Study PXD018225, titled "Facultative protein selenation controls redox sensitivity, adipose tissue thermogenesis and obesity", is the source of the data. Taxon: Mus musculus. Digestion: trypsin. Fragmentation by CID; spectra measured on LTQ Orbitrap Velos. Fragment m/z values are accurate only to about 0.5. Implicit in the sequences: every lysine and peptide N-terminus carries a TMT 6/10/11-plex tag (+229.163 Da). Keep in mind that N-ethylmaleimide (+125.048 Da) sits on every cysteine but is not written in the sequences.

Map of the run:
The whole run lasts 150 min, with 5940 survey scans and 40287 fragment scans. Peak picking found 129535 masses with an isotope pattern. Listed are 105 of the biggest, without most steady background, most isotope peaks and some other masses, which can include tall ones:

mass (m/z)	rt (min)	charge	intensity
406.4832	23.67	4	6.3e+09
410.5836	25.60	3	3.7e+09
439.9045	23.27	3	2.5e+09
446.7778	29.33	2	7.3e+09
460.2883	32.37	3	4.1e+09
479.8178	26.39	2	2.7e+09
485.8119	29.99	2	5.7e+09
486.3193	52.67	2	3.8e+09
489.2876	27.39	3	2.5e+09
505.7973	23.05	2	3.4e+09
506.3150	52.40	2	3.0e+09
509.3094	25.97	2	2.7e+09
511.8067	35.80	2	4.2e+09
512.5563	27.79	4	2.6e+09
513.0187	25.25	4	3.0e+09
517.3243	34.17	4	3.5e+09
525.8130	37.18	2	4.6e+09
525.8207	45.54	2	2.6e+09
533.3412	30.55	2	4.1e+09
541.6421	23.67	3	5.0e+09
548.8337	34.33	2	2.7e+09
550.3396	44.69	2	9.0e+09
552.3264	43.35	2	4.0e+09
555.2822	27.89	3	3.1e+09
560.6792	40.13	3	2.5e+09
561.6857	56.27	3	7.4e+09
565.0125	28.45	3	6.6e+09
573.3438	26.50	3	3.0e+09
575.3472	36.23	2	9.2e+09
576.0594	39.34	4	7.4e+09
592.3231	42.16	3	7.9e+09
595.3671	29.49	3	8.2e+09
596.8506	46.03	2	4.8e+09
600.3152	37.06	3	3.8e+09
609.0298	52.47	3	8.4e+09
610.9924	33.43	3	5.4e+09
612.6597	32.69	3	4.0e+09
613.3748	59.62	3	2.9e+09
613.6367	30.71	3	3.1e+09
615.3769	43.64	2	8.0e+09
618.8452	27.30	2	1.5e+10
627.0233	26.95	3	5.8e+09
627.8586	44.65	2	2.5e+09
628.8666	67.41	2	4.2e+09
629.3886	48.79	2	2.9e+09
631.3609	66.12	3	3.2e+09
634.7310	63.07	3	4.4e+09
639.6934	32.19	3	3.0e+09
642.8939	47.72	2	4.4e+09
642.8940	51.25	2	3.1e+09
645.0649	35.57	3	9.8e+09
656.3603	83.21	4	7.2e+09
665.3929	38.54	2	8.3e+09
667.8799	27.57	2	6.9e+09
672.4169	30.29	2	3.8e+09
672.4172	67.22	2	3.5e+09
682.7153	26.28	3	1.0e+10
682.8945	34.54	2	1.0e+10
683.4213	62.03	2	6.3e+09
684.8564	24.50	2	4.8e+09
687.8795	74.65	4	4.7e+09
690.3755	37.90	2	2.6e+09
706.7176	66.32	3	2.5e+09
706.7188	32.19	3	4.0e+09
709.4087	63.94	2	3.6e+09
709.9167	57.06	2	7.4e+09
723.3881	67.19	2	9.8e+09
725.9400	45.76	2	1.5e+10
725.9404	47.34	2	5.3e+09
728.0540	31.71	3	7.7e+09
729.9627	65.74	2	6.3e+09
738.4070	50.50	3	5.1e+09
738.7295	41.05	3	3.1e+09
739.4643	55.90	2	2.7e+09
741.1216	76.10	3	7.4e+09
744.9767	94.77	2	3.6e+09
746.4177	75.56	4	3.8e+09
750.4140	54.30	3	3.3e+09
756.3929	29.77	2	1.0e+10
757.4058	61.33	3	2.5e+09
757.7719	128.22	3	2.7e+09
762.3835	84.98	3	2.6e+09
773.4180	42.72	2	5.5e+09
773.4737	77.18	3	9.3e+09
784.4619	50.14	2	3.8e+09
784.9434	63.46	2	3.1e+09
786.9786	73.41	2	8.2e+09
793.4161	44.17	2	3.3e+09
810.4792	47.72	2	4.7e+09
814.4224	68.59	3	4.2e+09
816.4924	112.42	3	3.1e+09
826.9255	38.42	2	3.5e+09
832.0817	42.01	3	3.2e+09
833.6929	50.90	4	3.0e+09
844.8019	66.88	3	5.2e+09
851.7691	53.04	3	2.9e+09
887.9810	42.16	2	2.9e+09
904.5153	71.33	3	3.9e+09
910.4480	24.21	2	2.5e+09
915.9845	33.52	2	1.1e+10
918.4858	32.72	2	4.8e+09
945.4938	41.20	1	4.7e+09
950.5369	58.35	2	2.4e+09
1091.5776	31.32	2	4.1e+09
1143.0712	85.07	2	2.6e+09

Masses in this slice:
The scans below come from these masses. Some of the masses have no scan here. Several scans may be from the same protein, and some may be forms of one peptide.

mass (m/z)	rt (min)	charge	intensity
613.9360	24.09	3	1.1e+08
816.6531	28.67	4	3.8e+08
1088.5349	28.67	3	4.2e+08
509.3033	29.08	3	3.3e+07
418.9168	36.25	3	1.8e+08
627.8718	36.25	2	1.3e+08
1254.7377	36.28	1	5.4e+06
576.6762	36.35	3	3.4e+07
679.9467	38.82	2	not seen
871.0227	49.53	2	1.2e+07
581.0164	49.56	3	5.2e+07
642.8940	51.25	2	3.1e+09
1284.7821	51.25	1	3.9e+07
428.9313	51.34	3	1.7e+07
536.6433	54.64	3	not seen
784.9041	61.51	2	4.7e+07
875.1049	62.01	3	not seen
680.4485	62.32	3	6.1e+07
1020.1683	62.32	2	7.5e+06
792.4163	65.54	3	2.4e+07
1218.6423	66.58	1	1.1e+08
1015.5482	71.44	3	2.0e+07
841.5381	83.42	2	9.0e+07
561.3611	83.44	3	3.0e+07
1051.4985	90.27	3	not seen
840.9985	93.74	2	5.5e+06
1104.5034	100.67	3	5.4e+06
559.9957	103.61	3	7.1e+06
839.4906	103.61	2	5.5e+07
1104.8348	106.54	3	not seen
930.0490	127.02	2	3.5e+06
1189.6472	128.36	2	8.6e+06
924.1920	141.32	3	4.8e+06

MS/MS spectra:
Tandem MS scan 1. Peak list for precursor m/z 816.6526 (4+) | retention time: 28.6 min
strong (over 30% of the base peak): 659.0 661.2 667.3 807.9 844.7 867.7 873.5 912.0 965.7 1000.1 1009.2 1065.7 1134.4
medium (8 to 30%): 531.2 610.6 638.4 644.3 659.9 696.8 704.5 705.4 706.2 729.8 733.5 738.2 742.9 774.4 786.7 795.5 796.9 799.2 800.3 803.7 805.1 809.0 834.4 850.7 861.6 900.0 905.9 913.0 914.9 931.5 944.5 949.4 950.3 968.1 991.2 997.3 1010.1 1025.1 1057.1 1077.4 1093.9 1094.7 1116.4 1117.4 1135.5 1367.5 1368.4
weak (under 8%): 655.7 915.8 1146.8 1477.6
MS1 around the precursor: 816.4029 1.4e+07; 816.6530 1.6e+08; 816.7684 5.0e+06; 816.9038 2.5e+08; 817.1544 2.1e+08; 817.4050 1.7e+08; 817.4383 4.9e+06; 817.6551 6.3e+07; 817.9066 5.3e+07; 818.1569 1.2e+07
Likeliest peptide: GKEESCVPASQETSLGQDTSDPASTR
P(correct): 99%
Other candidates: nothing close
From: A-kinase anchor protein 1, mitochondrial (Akap1, O08715)
Fragment ions:
531.2 y5
733.5 y7
834.4 y8
949.4 y9
1077.4 y10
1134.4 y11
659.0 b7^2+
742.9 b9^2+
786.7 b10^2+
850.7 b11^2+
914.9 b12^2+
965.7 b13^2+
1009.2 b14^2+
1065.7 b15^2+
1367.5 b21^2+
931.5 y9-18
1000.1 b14-18^2+
950.3 y9 13C
1135.5 y11 13C

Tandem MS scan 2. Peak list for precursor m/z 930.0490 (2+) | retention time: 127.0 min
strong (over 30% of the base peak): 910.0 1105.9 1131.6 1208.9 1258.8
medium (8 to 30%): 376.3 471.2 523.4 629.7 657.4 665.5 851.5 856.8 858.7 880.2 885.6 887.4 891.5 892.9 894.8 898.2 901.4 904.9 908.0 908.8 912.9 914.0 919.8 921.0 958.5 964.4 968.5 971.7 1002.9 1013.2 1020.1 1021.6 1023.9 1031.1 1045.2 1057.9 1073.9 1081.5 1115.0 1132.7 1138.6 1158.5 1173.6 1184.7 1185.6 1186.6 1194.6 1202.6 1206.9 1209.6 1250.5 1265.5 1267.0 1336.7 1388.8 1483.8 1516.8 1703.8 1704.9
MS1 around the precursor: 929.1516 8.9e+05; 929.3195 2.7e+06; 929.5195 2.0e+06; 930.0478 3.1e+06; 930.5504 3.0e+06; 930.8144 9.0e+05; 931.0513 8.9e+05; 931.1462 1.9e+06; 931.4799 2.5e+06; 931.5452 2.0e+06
Likeliest peptide: IQWAEE[-18.0106]LIAAFK
P(correct): 70%
Other candidates: IQWAE[-18.0106]ELIAAFK - 20%
From: Citramalyl-CoA lyase, mitochondrial (Clybl, Q8R4N0)
Fragment ions (first sequence):
376.3 y1
523.4 y2
665.5 y4
891.5 y6
1131.6 y8
1202.6 y9
1388.8 y10
1516.8 y11
471.2 b2
657.4 b3
968.5 b6
1081.5 b7
1194.6 b8
1265.5 b9
1336.7 b10
1483.8 b11
921.0 parent-18^2+
1132.7 y8 13C

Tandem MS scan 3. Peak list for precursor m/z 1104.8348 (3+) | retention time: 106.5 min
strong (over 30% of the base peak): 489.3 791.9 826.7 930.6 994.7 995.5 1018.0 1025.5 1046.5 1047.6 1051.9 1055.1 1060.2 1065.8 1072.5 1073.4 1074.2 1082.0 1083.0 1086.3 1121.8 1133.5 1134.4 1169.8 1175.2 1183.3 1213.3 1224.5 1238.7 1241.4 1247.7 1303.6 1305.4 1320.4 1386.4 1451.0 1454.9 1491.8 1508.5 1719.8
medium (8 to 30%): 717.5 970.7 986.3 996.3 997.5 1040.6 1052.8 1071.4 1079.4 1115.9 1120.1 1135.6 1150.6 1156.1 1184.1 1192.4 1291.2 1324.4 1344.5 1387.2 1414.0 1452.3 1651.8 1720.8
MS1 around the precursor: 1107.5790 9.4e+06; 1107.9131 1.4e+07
Likeliest peptide: ATMKDDLADYGGYEGGYVQ[+0.9840]DYEDFM
P(correct): 85%
Other candidates: ATMKDDLADYGGYEGGYVQDYEDFM isolated at M+1 - 5%
From: Eukaryotic translation initiation factor 3 subunit J-A (Eif3j1, Q3UGC7) (or a close relative)
Fragment ions (first sequence):
1324.4 y11
791.9 b10^2+
930.6 b13^2+
1051.9 b16^2+
1133.5 b17^2+
1183.3 b18^2+
1247.7 b19^2+
1305.4 b20^2+
1451.0 b22^2+
1508.5 b23^2+
1192.4 y9-18
986.3 b14-18^2+ or b14-17^2+

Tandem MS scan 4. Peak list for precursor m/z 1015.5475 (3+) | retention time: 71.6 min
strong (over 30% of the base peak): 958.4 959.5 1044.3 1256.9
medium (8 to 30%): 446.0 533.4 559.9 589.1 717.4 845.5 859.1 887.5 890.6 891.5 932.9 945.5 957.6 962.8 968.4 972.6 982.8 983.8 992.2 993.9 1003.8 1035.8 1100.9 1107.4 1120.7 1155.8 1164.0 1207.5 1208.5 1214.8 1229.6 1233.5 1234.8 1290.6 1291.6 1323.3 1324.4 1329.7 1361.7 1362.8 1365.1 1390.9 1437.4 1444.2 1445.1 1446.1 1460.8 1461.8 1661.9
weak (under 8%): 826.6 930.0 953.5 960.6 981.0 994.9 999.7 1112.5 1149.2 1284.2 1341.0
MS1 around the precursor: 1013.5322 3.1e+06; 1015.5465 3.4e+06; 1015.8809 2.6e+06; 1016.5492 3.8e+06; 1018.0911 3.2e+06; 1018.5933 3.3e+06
Likeliest peptide: SAAEEQLPSELSLVAGDVEKPSSSR
P(correct): 99%
Other candidates: nothing close
From: Leucine-rich repeat and calponin homology domain-containing protein 4 (Lrch4, Q921G6)
Fragment ions:
533.4 y5
890.6 y6
446.0 y6^2+
559.9 y8^2+
1233.5 y9
1290.6 y10
1361.7 y11
1460.8 y12
887.5 y15^2+
1044.3 y18^2+
1100.9 y19^2+
1229.6 y21^2+
1365.1 y24^2+
717.4 b5
845.5 b6
958.4 b7
1256.9 b20^2+
1155.8 y20-18^2+
959.5 b7 13C
1291.6 y10 13C

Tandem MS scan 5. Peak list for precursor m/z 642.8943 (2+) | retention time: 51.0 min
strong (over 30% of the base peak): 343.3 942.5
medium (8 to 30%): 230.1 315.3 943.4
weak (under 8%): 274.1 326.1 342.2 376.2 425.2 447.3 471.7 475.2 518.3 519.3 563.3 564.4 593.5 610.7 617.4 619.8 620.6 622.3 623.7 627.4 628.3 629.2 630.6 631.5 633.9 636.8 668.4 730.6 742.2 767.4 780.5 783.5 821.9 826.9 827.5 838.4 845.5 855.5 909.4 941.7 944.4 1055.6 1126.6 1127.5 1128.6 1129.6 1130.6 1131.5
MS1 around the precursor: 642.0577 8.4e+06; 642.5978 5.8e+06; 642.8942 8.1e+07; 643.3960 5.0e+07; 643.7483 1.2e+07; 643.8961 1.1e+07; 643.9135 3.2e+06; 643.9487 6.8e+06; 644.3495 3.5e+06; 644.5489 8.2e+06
Likeliest peptide: LPCVAAK
P(correct): 99%
Other candidates: nothing close
From: Citrate synthase, mitochondrial (Cs, Q9CZU6)
Fragment ions:
376.2 y1
447.3 y2
518.3 y3
617.4 y4
845.5 y5
942.5 y6
471.7 y6^2+
343.3 b1
767.4 b4
838.4 b5
909.4 b6
827.5 y5-18
315.3 a1
633.9 parent-18^2+
519.3 y3 13C
943.4 y6 13C

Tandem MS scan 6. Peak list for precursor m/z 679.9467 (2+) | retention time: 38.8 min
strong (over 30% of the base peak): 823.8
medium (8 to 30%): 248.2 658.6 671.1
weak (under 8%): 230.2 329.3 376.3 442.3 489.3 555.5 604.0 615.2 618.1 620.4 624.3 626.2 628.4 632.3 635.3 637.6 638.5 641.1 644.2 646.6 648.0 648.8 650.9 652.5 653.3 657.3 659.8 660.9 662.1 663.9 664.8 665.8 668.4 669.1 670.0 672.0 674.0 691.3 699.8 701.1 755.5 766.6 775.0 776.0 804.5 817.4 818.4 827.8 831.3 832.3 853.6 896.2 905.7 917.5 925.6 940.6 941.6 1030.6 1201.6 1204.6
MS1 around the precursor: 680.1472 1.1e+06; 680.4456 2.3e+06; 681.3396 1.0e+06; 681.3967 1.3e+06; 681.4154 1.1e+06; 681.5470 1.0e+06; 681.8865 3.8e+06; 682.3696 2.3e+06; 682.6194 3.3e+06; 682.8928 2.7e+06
Likeliest peptide: VLIISNNK
P(correct): 90%
Other candidates: nothing close
From: Leucine-rich repeat and calponin homology domain-containing protein 4 (Lrch4, Q921G6)
Fragment ions:
376.3 y1
691.3 y4
804.5 y5
917.5 y6
1030.6 y7
442.3 b2
555.5 b3
668.4 b4
755.5 b5
671.1 parent-18^2+

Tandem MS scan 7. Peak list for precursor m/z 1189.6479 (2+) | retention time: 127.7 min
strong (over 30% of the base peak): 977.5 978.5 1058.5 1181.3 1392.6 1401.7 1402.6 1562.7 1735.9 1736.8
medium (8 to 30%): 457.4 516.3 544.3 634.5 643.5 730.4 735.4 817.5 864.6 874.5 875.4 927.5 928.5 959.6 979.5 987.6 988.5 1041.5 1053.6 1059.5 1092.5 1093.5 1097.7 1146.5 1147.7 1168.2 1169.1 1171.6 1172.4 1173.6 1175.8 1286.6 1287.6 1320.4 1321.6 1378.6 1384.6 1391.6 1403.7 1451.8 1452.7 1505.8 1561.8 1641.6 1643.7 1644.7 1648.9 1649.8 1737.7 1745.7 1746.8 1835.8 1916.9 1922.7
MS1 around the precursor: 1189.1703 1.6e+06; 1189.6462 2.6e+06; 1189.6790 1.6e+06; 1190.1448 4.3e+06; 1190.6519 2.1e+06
Likeliest peptide: INSVSSGLAEVDLETFLQAR
P(correct): 99%
Other candidates: nothing close
From: Citramalyl-CoA lyase, mitochondrial (Clybl, Q8R4N0)
Fragment ions:
634.5 y5
735.4 y6
977.5 y8
1092.5 y9
1391.6 y12
1561.8 y14
1648.9 y15
1735.9 y16
457.4 b2
544.3 b3
643.5 b4
730.4 b5
817.5 b6
874.5 b7
987.6 b8
1058.5 b9
1286.6 b11
1401.7 b12
1643.7 b14
1041.5 b9-17
1384.6 b12-17
516.3 a3
959.6 a8 or y8-18
875.4 b7 13C
978.5 y8 13C
1059.5 b9 13C
1093.5 y9 13C
1644.7 b14 13C

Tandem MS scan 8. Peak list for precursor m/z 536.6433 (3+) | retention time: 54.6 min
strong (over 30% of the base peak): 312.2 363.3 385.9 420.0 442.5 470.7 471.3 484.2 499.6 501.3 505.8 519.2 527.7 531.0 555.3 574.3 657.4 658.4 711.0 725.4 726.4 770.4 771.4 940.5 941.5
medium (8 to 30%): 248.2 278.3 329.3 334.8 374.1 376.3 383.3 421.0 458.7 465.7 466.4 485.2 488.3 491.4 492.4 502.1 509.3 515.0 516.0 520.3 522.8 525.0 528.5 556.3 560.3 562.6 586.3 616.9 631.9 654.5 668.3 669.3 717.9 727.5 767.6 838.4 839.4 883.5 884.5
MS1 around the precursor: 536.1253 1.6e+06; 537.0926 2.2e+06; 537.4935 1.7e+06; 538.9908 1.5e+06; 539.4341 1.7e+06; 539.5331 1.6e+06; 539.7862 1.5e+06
Likeliest peptide: ELNALIGLAGDHR
P(correct): 99%
Other candidates: nothing close
From: EF-hand calcium-binding domain-containing protein 14 (Efcab14, Q8BGQ6)
Fragment ions:
312.2 y2
484.2 y4
555.3 y5
278.3 y5^2+
668.3 y6
334.8 y6^2+
725.4 y7
363.3 y7^2+
838.4 y8
420.0 y8^2+
586.3 b3
657.4 b4
770.4 b5
883.5 b6
442.5 b6^2+
940.5 b7
470.7 b7^2+
527.7 b8^2+
531.0 parent-18^3+
485.2 y4 13C
556.3 y5 13C
658.4 b4 13C
669.3 y6 13C
771.4 b5 13C

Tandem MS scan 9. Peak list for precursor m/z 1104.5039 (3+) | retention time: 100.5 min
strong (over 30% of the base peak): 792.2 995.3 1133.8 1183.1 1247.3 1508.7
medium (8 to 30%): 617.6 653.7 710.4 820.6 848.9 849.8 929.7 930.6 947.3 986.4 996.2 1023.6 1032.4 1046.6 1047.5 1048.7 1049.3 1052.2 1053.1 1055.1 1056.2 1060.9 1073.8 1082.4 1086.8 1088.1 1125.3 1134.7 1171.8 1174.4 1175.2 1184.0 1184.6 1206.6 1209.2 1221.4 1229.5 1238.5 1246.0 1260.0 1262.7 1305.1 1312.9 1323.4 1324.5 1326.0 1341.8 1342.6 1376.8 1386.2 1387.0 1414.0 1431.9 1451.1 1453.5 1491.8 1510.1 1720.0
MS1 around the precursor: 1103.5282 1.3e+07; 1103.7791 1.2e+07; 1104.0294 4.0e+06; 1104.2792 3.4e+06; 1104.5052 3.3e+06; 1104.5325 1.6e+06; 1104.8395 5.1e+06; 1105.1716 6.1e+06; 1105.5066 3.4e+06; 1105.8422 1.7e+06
Against scan 3, this peptide measures about 0.99 Da lighter. Shared peaks include scan 3's b10^2+, b16^2+, b17^2+, b18^2+, b19^2+ and b22^2+.
Likeliest peptide: ATMKDDLADYGGYEGGYVQDYEDFM
P(correct): 99%
Other candidates: nothing close
From: Eukaryotic translation initiation factor 3 subunit J-A (Eif3j1, Q3UGC7) (or a close relative)
Fragment ions:
947.3 y7
1046.6 y8
617.6 b7^2+
792.2 b10^2+
820.6 b11^2+
995.3 b14^2+
1023.6 b15^2+
1052.2 b16^2+
1133.8 b17^2+
1183.1 b18^2+
1247.3 b19^2+
1386.2 b21^2+
1451.1 b22^2+
1174.4 b18-18^2+
1238.5 b19-18^2+
930.6 b13^2+ or y7-17
1305.1 b20^2+ or b8
1047.5 y8 13C

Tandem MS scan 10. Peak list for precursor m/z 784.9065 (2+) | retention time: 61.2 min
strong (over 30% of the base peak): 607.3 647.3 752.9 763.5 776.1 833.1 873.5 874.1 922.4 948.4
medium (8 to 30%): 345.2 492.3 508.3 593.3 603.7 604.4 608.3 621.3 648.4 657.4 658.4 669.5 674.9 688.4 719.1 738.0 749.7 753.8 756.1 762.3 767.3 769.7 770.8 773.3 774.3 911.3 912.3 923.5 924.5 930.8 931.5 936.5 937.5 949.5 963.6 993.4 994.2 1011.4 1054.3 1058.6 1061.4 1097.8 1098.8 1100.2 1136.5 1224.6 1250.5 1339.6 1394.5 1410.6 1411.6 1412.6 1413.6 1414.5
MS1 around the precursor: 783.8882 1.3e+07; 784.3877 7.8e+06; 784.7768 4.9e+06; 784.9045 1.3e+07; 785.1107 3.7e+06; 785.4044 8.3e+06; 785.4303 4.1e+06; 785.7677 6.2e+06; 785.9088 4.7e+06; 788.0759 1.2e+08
Likeliest peptide: DYIWN[+0.9840]TLNSGR
P(correct): 99%
Other candidates: nothing close
From: Citrate synthase, mitochondrial (Cs, Q9CZU6)
Fragment ions:
647.3 y6
762.3 y7
948.4 y8
1061.4 y9
1224.6 y10
345.2 b1
508.3 b2
621.3 b3
922.4 b5
1136.5 b7
1250.5 b8
1394.5 b10
593.3 a3
776.1 parent-18^2+
648.4 y6 13C
923.5 b5 13C
949.5 y8 13C

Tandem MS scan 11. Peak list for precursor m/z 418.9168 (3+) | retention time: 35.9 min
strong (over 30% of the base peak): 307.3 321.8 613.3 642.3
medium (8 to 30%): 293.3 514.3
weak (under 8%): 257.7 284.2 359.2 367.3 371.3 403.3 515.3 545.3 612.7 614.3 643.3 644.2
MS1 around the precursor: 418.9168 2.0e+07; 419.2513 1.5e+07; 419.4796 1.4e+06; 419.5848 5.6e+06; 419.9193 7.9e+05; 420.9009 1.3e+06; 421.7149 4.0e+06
Likeliest peptide: HFVPWLAR
P(correct): 99%
Other candidates: nothing close
From: Large ribosomal subunit protein mL37 (Mrpl37, Q921S7)
Fragment ions:
359.2 y3
545.3 y4
642.3 y5
321.8 y5^2+
367.3 b1
514.3 b2
257.7 b2^2+
613.3 b3
307.3 b3^2+
515.3 b2 13C
614.3 b3 13C
643.3 y5 13C

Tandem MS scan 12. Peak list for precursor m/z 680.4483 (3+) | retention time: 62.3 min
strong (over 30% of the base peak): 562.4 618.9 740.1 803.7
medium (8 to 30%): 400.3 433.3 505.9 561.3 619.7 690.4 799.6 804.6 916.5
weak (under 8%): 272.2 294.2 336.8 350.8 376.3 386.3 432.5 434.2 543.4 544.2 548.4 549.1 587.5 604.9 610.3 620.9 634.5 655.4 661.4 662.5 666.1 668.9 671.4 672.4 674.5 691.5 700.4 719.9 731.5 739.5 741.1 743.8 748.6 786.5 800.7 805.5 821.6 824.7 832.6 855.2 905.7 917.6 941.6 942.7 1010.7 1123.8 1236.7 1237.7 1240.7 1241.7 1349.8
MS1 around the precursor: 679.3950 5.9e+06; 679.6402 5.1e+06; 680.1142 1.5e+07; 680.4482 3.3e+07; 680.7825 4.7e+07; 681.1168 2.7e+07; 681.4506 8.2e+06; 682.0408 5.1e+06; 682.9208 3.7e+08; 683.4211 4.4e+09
Likeliest peptide: KIVPNILLEQGK
P(correct): 99%
Other candidates: nothing close
From: Citrate synthase, mitochondrial (Cs, Q9CZU6)
Fragment ions:
376.3 y1
433.3 y2
561.3 y3
690.4 y4
916.5 y6
1240.7 y9
620.9 y9^2+
587.5 b1
294.2 b1^2+
700.4 b2
350.8 b2^2+
799.6 b3
400.3 b3^2+
1010.7 b5
505.9 b5^2+
1123.8 b6
562.4 b6^2+
1236.7 b7
618.9 b7^2+
1349.8 b8
740.1 b9^2+
803.7 b10^2+
832.6 b11^2+
672.4 y4-18
786.5 y5-17
661.4 y10-18^2+
434.2 y2 13C
691.5 y4 13C
800.7 b3 13C
917.6 y6 13C
1237.7 b7 13C
1241.7 y9 13C

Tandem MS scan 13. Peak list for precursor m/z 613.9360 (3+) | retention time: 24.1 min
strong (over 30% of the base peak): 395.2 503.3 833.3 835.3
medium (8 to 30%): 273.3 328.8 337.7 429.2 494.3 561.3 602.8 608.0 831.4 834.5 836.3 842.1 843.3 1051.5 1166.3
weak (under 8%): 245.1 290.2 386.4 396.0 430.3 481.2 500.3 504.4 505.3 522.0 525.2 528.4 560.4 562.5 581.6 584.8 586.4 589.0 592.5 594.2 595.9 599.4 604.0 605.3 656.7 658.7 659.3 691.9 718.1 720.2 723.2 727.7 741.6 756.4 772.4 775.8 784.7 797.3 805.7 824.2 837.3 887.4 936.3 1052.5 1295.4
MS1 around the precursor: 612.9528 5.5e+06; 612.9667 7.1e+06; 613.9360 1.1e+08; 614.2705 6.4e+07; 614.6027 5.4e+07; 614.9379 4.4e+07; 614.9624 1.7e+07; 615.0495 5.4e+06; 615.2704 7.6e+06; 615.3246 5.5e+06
Likeliest peptide: CMMDTDDEVRDR
P(correct): 99%
Other candidates: nothing close
From: Coatomer subunit gamma-2 (Copg2, Q9QXK3)
Fragment ions:
290.2 y2
273.3 y4^2+
337.7 y5^2+
395.2 y6^2+
503.3 y8^2+
691.9 y11^2+
720.2 b3
835.3 b4
936.3 b5
1051.5 b6
1166.3 b7
1295.4 b8
775.8 b10^2+
833.3 b11^2+
429.2 y3-17
494.3 y8-18^2+
608.0 parent-18^3+
430.3 y3-17 13C
836.3 b4 13C
1052.5 b6 13C

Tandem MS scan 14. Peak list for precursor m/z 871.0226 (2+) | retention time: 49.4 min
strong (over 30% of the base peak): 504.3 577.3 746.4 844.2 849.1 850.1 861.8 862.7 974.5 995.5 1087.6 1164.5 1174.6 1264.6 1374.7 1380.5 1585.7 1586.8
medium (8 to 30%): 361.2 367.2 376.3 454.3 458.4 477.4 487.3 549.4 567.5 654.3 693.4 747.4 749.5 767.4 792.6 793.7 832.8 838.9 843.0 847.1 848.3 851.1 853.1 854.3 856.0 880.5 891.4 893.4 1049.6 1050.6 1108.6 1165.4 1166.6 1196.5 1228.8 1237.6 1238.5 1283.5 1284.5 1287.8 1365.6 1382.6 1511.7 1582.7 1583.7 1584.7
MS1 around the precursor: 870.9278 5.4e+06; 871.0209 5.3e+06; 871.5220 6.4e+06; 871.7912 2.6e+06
Likeliest peptide: HSLSLLDLEQK
P(correct): 99%
Other candidates: nothing close
From: Peroxisomal biogenesis factor 3 (Pex3, Q9QXY9)
Fragment ions:
376.3 y1
504.3 y2
746.4 y4
974.5 y6
1087.6 y7
1174.6 y8
1287.8 y9
1374.7 y10
367.2 b1
454.3 b2
654.3 b4
767.4 b5
880.5 b6
995.5 b7
1108.6 b8
1237.6 b9
1365.6 b10
487.3 y2-17
549.4 b3-18
749.5 b5-18
861.8 parent-18^2+
747.4 y4 13C
1238.5 b9 13C

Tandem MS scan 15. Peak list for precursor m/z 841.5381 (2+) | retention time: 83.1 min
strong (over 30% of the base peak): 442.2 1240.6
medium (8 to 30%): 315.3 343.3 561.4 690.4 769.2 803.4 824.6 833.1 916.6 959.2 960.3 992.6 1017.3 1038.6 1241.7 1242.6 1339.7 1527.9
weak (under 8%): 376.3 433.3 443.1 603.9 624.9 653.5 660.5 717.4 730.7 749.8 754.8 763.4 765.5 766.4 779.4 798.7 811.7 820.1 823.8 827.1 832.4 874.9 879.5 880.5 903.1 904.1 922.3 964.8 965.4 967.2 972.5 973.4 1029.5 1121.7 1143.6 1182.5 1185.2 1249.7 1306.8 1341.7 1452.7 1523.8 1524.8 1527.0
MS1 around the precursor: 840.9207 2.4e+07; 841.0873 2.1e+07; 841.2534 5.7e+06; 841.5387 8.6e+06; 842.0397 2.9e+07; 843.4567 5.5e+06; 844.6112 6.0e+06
Against scan 12, the neutral mass is about 357.26 Da lighter. Shared peaks include that scan's y1, y2, y3, y4, y6 and y9. Moved by the same mass: scan 12's b2 to 343.3 (b1 here), b3 to 442.2 (b2 here), b5 to 653.5 (b4 here), b7 to 879.5 (b6 here), b8 to 992.6 (b7 here).
Likeliest peptide: IVPNILLEQGK
P(correct): 99%
Other candidates: nothing close
From: Citrate synthase, mitochondrial (Cs, Q9CZU6)
Fragment ions:
376.3 y1
433.3 y2
561.4 y3
690.4 y4
803.4 y5
916.6 y6
1143.6 y8
1240.6 y9
1339.7 y10
343.3 b1
442.2 b2
653.5 b4
879.5 b6
992.6 b7
1121.7 b8
1249.7 b9
1306.8 b10
315.3 a1
443.1 b2 13C
1241.7 y9 13C

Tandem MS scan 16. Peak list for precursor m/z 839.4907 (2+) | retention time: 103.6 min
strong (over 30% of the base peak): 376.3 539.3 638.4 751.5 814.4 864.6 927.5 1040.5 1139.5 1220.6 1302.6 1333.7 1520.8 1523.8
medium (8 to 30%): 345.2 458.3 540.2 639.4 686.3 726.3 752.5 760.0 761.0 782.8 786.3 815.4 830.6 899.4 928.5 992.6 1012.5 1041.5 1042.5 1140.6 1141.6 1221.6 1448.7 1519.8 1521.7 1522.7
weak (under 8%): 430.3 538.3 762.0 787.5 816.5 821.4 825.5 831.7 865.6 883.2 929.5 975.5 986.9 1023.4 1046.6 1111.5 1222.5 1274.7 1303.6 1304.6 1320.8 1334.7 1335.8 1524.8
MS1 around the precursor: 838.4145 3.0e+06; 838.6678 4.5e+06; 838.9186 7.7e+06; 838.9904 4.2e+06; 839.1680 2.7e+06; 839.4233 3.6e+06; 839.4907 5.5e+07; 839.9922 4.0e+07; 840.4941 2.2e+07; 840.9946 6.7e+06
Likeliest peptide: DLCQLLVYK
P(correct): 99%
Other candidates: nothing close
From: Growth factor receptor-bound protein 10 (Grb10, Q60760)
Fragment ions:
376.3 y1
539.3 y2
638.4 y3
751.5 y4
864.6 y5
992.6 y6
1220.6 y7
1333.7 y8
345.2 b1
458.3 b2
686.3 b3
814.4 b4
927.5 b5
1040.5 b6
1139.5 b7
1302.6 b8
975.5 y6-17
1023.4 b6-17
430.3 a2
786.3 a4
899.4 a5
1012.5 a6
1274.7 a8
830.6 parent-18^2+
540.2 y2 13C
639.4 y3 13C
752.5 y4 13C
815.4 b4 13C
865.6 y5 13C
928.5 b5 13C
1041.5 b6 13C
1140.6 b7 13C
1221.6 y7 13C
1303.6 b8 13C
1334.7 y8 13C

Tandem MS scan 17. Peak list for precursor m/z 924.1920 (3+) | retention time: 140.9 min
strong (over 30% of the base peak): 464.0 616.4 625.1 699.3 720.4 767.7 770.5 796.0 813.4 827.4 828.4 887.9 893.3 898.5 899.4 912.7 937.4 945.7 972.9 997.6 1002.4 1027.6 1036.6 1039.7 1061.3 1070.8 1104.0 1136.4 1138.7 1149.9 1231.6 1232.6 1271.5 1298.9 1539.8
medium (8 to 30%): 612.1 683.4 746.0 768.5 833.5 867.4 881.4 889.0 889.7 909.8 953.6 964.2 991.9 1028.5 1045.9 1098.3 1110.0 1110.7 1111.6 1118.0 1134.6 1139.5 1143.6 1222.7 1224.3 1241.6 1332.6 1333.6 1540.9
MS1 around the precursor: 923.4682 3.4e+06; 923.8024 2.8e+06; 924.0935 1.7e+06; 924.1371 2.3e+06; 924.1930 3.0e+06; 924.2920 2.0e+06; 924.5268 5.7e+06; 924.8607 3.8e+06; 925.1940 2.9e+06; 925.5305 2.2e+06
Likeliest peptide: QDLINLLVTQATPHVAPVMPLDR
P(correct): 99%
Other candidates: nothing close
From: GPI inositol-deacylase (Pgap1, Q3UUQ7)
Fragment ions:
827.4 y7
898.5 y8
997.6 y9
1134.6 y10
1231.6 y11
616.4 y11^2+
1332.6 y12
1036.6 y19^2+
1149.9 y21^2+
699.3 b4
813.4 b5
1039.7 b7
1138.7 b8
1539.8 b12
770.5 b12^2+
887.9 b14^2+
937.4 b15^2+
972.9 b16^2+
1070.8 b18^2+
1136.4 b19^2+
1241.6 b21^2+
1298.9 b22^2+
881.4 y8-17
1222.7 b9-17
1110.7 a8
899.4 y8 13C
1139.5 b8 13C
1232.6 y11 13C
1540.9 b12 13C

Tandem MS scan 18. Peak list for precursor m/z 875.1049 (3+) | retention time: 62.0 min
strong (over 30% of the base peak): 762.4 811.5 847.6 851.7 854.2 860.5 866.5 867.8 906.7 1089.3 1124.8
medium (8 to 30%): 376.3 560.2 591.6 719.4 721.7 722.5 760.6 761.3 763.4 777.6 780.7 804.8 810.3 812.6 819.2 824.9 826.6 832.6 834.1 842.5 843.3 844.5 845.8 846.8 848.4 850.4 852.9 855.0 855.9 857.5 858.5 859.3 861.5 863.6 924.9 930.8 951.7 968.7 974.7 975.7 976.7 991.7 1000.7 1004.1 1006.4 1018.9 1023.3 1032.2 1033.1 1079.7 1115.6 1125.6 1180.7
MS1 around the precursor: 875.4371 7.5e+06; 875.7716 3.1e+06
Likeliest peptide: not identified

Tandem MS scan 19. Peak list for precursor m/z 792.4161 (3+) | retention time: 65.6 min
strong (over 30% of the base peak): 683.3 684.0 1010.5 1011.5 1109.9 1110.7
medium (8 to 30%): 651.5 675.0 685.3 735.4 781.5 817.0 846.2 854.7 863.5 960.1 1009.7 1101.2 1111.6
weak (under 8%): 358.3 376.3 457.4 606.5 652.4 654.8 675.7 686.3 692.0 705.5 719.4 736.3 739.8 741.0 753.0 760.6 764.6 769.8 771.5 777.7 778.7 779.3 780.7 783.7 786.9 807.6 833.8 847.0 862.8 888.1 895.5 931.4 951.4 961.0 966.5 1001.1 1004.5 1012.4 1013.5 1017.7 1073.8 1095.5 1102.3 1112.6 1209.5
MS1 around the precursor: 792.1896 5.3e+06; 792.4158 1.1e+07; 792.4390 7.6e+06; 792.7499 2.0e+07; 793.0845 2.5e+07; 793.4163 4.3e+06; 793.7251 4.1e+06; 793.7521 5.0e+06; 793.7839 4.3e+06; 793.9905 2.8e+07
Likeliest peptide: QVCPLDNREWEFQK
P(correct): 99%
Other candidates: nothing close
From: E3 ubiquitin-protein ligase RBX1 (Rbx1, P62878)
Fragment ions:
376.3 y1
651.5 y3
966.5 y5
1095.5 y6
683.3 y8^2+
741.0 y9^2+
846.2 y11^2+
960.1 y12^2+
1009.7 y13^2+
457.4 b2
685.3 b3
895.5 b5
1010.5 b6
705.5 b9^2+
854.7 b11-17^2+
652.4 y3 13C
686.3 b3 13C
1011.5 b6 13C

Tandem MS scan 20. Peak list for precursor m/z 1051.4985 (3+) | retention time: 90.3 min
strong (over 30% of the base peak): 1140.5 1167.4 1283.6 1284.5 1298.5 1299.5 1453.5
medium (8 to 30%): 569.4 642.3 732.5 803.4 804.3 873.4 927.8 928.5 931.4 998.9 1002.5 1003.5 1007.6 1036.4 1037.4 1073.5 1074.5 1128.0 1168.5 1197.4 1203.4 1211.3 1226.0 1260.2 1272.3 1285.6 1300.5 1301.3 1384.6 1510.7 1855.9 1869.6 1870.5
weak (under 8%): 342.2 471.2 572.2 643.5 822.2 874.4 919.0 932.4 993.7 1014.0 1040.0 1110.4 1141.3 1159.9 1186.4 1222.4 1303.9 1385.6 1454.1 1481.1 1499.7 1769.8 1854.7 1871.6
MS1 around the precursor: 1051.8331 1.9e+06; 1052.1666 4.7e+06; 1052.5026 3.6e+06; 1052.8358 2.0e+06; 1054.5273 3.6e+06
Likeliest peptide: SSLCQYMMPDEETPLAAQAYGLSHR
P(correct): 99%
Other candidates: nothing close
From: Peroxisomal biogenesis factor 3 (Pex3, Q9QXY9)
Fragment ions:
569.4 y5
732.5 y6
803.4 y7
931.4 y8
1002.5 y9
1073.5 y10
1283.6 y12
642.3 y12^2+
1384.6 y13
822.2 y15^2+
1854.7 y17
927.8 y17^2+
993.7 y18^2+
1140.5 y20^2+
873.4 b5
1036.4 b6
1167.4 b7
1298.5 b8
1510.7 b10
1869.6 b13
1211.3 b19^2+
919.0 y17-18^2+
874.4 b5 13C
932.4 y8 13C
1003.5 y9 13C
1037.4 b6 13C
1168.5 b7 13C
1284.5 y12 13C
1299.5 b8 13C
1385.6 y13 13C
1855.9 y17 13C
1870.5 b13 13C

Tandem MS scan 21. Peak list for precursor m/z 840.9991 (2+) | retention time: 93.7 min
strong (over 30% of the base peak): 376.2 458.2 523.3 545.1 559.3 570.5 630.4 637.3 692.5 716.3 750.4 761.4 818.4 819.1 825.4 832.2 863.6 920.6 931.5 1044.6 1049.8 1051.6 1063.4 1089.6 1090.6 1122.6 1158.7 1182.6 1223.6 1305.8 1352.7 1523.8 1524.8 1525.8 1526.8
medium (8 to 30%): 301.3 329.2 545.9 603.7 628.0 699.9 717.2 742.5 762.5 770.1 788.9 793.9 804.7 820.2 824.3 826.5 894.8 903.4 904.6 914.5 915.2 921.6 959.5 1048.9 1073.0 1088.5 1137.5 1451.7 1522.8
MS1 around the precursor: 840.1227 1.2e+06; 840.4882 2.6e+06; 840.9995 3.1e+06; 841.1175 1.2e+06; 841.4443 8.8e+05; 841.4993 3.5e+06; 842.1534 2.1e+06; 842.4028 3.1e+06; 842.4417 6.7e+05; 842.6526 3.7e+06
Likeliest peptide: VETAMGLLNFK
P(correct): 99%
Other candidates: nothing close
From: Citramalyl-CoA lyase, mitochondrial (Clybl, Q8R4N0)
Fragment ions:
376.2 y1
523.3 y2
637.3 y3
750.4 y4
863.6 y5
920.6 y6
1051.6 y7
1122.6 y8
1223.6 y9
1352.7 y10
329.2 b1
458.2 b2
559.3 b3
630.4 b4
761.4 b5
818.4 b6
931.5 b7
1044.6 b8
1158.7 b9
1305.8 b10
301.3 a1
832.2 parent-18^2+
762.5 b5 13C
921.6 y6 13C

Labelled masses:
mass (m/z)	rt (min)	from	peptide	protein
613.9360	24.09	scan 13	CMMDTDDEVRDR	Copg2
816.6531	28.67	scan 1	GKEESCVPASQETSLGQDTSDPASTR	Akap1
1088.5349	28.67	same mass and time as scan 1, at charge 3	GKEESCVPASQETSLGQDTSDPASTR	Akap1
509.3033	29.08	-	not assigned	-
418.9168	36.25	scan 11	HFVPWLAR	Mrpl37
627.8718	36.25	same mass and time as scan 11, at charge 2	HFVPWLAR	Mrpl37
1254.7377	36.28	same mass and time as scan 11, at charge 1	HFVPWLAR	Mrpl37
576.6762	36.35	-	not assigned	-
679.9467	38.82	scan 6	VLIISNNK	Lrch4
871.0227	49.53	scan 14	HSLSLLDLEQK	Pex3
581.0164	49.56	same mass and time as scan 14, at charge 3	HSLSLLDLEQK	Pex3
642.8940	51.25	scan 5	LPCVAAK	Cs
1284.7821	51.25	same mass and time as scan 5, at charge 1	LPCVAAK	Cs
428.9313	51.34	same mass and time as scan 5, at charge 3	LPCVAAK	Cs
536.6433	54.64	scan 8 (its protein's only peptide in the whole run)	ELNALIGLAGDHR	Efcab14 (rests on one peptide)
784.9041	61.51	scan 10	DYIWN[+0.9840]TLNSGR	Cs
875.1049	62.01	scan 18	not assigned	-
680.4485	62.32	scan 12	KIVPNILLEQGK	Cs
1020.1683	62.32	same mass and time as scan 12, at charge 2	KIVPNILLEQGK	Cs
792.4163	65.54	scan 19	QVCPLDNREWEFQK	Rbx1
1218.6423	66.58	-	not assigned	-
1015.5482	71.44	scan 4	SAAEEQLPSELSLVAGDVEKPSSSR	Lrch4
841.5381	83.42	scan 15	IVPNILLEQGK	Cs
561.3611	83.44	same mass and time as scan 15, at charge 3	IVPNILLEQGK	Cs
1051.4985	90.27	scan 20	SSLCQYMMPDEETPLAAQAYGLSHR	Pex3
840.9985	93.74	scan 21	VETAMGLLNFK	Clybl
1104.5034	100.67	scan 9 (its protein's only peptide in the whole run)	ATMKDDLADYGGYEGGYVQDYEDFM	Eif3j1 (or a close relative) (rests on one peptide)
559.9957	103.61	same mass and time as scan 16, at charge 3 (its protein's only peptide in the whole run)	DLCQLLVYK	Grb10 (rests on one peptide)
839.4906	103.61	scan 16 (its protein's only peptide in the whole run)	DLCQLLVYK	Grb10 (rests on one peptide)
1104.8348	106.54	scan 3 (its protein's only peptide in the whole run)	ATMKDDLADYGGYEGGYVQ[+0.9840]DYEDFM	Eif3j1 (or a close relative) (rests on one peptide)
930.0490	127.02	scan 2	IQWAEE[-18.0106]LIAAFK (site uncertain)	Clybl
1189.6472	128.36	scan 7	INSVSSGLAEVDLETFLQAR	Clybl
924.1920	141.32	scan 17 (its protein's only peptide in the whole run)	QDLINLLVTQATPHVAPVMPLDR	Pgap1 (rests on one peptide)

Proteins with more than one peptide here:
- Scans 2, 7 and 21: 3 peptides of Citramalyl-CoA lyase, mitochondrial (Clybl, Q8R4N0). These scans cover residues 106-125, 168-178 and 289-300 of its 338 residues.
- Scans 4 and 6: 2 peptides of Leucine-rich repeat and calponin homology domain-containing protein 4 (Lrch4, Q921G6). These scans cover residues 140-147 and 369-393 of its 680 residues.
- Scans 5, 10, 12 and 15: 4 peptides of Citrate synthase, mitochondrial (Cs, Q9CZU6). These scans cover residues 209-215, 330-340 and 382-393 of its 464 residues.
- Scans 14 and 20: 2 peptides of Peroxisomal biogenesis factor 3 (Pex3, Q9QXY9). These scans cover residues 198-208 and 231-255 of its 372 residues.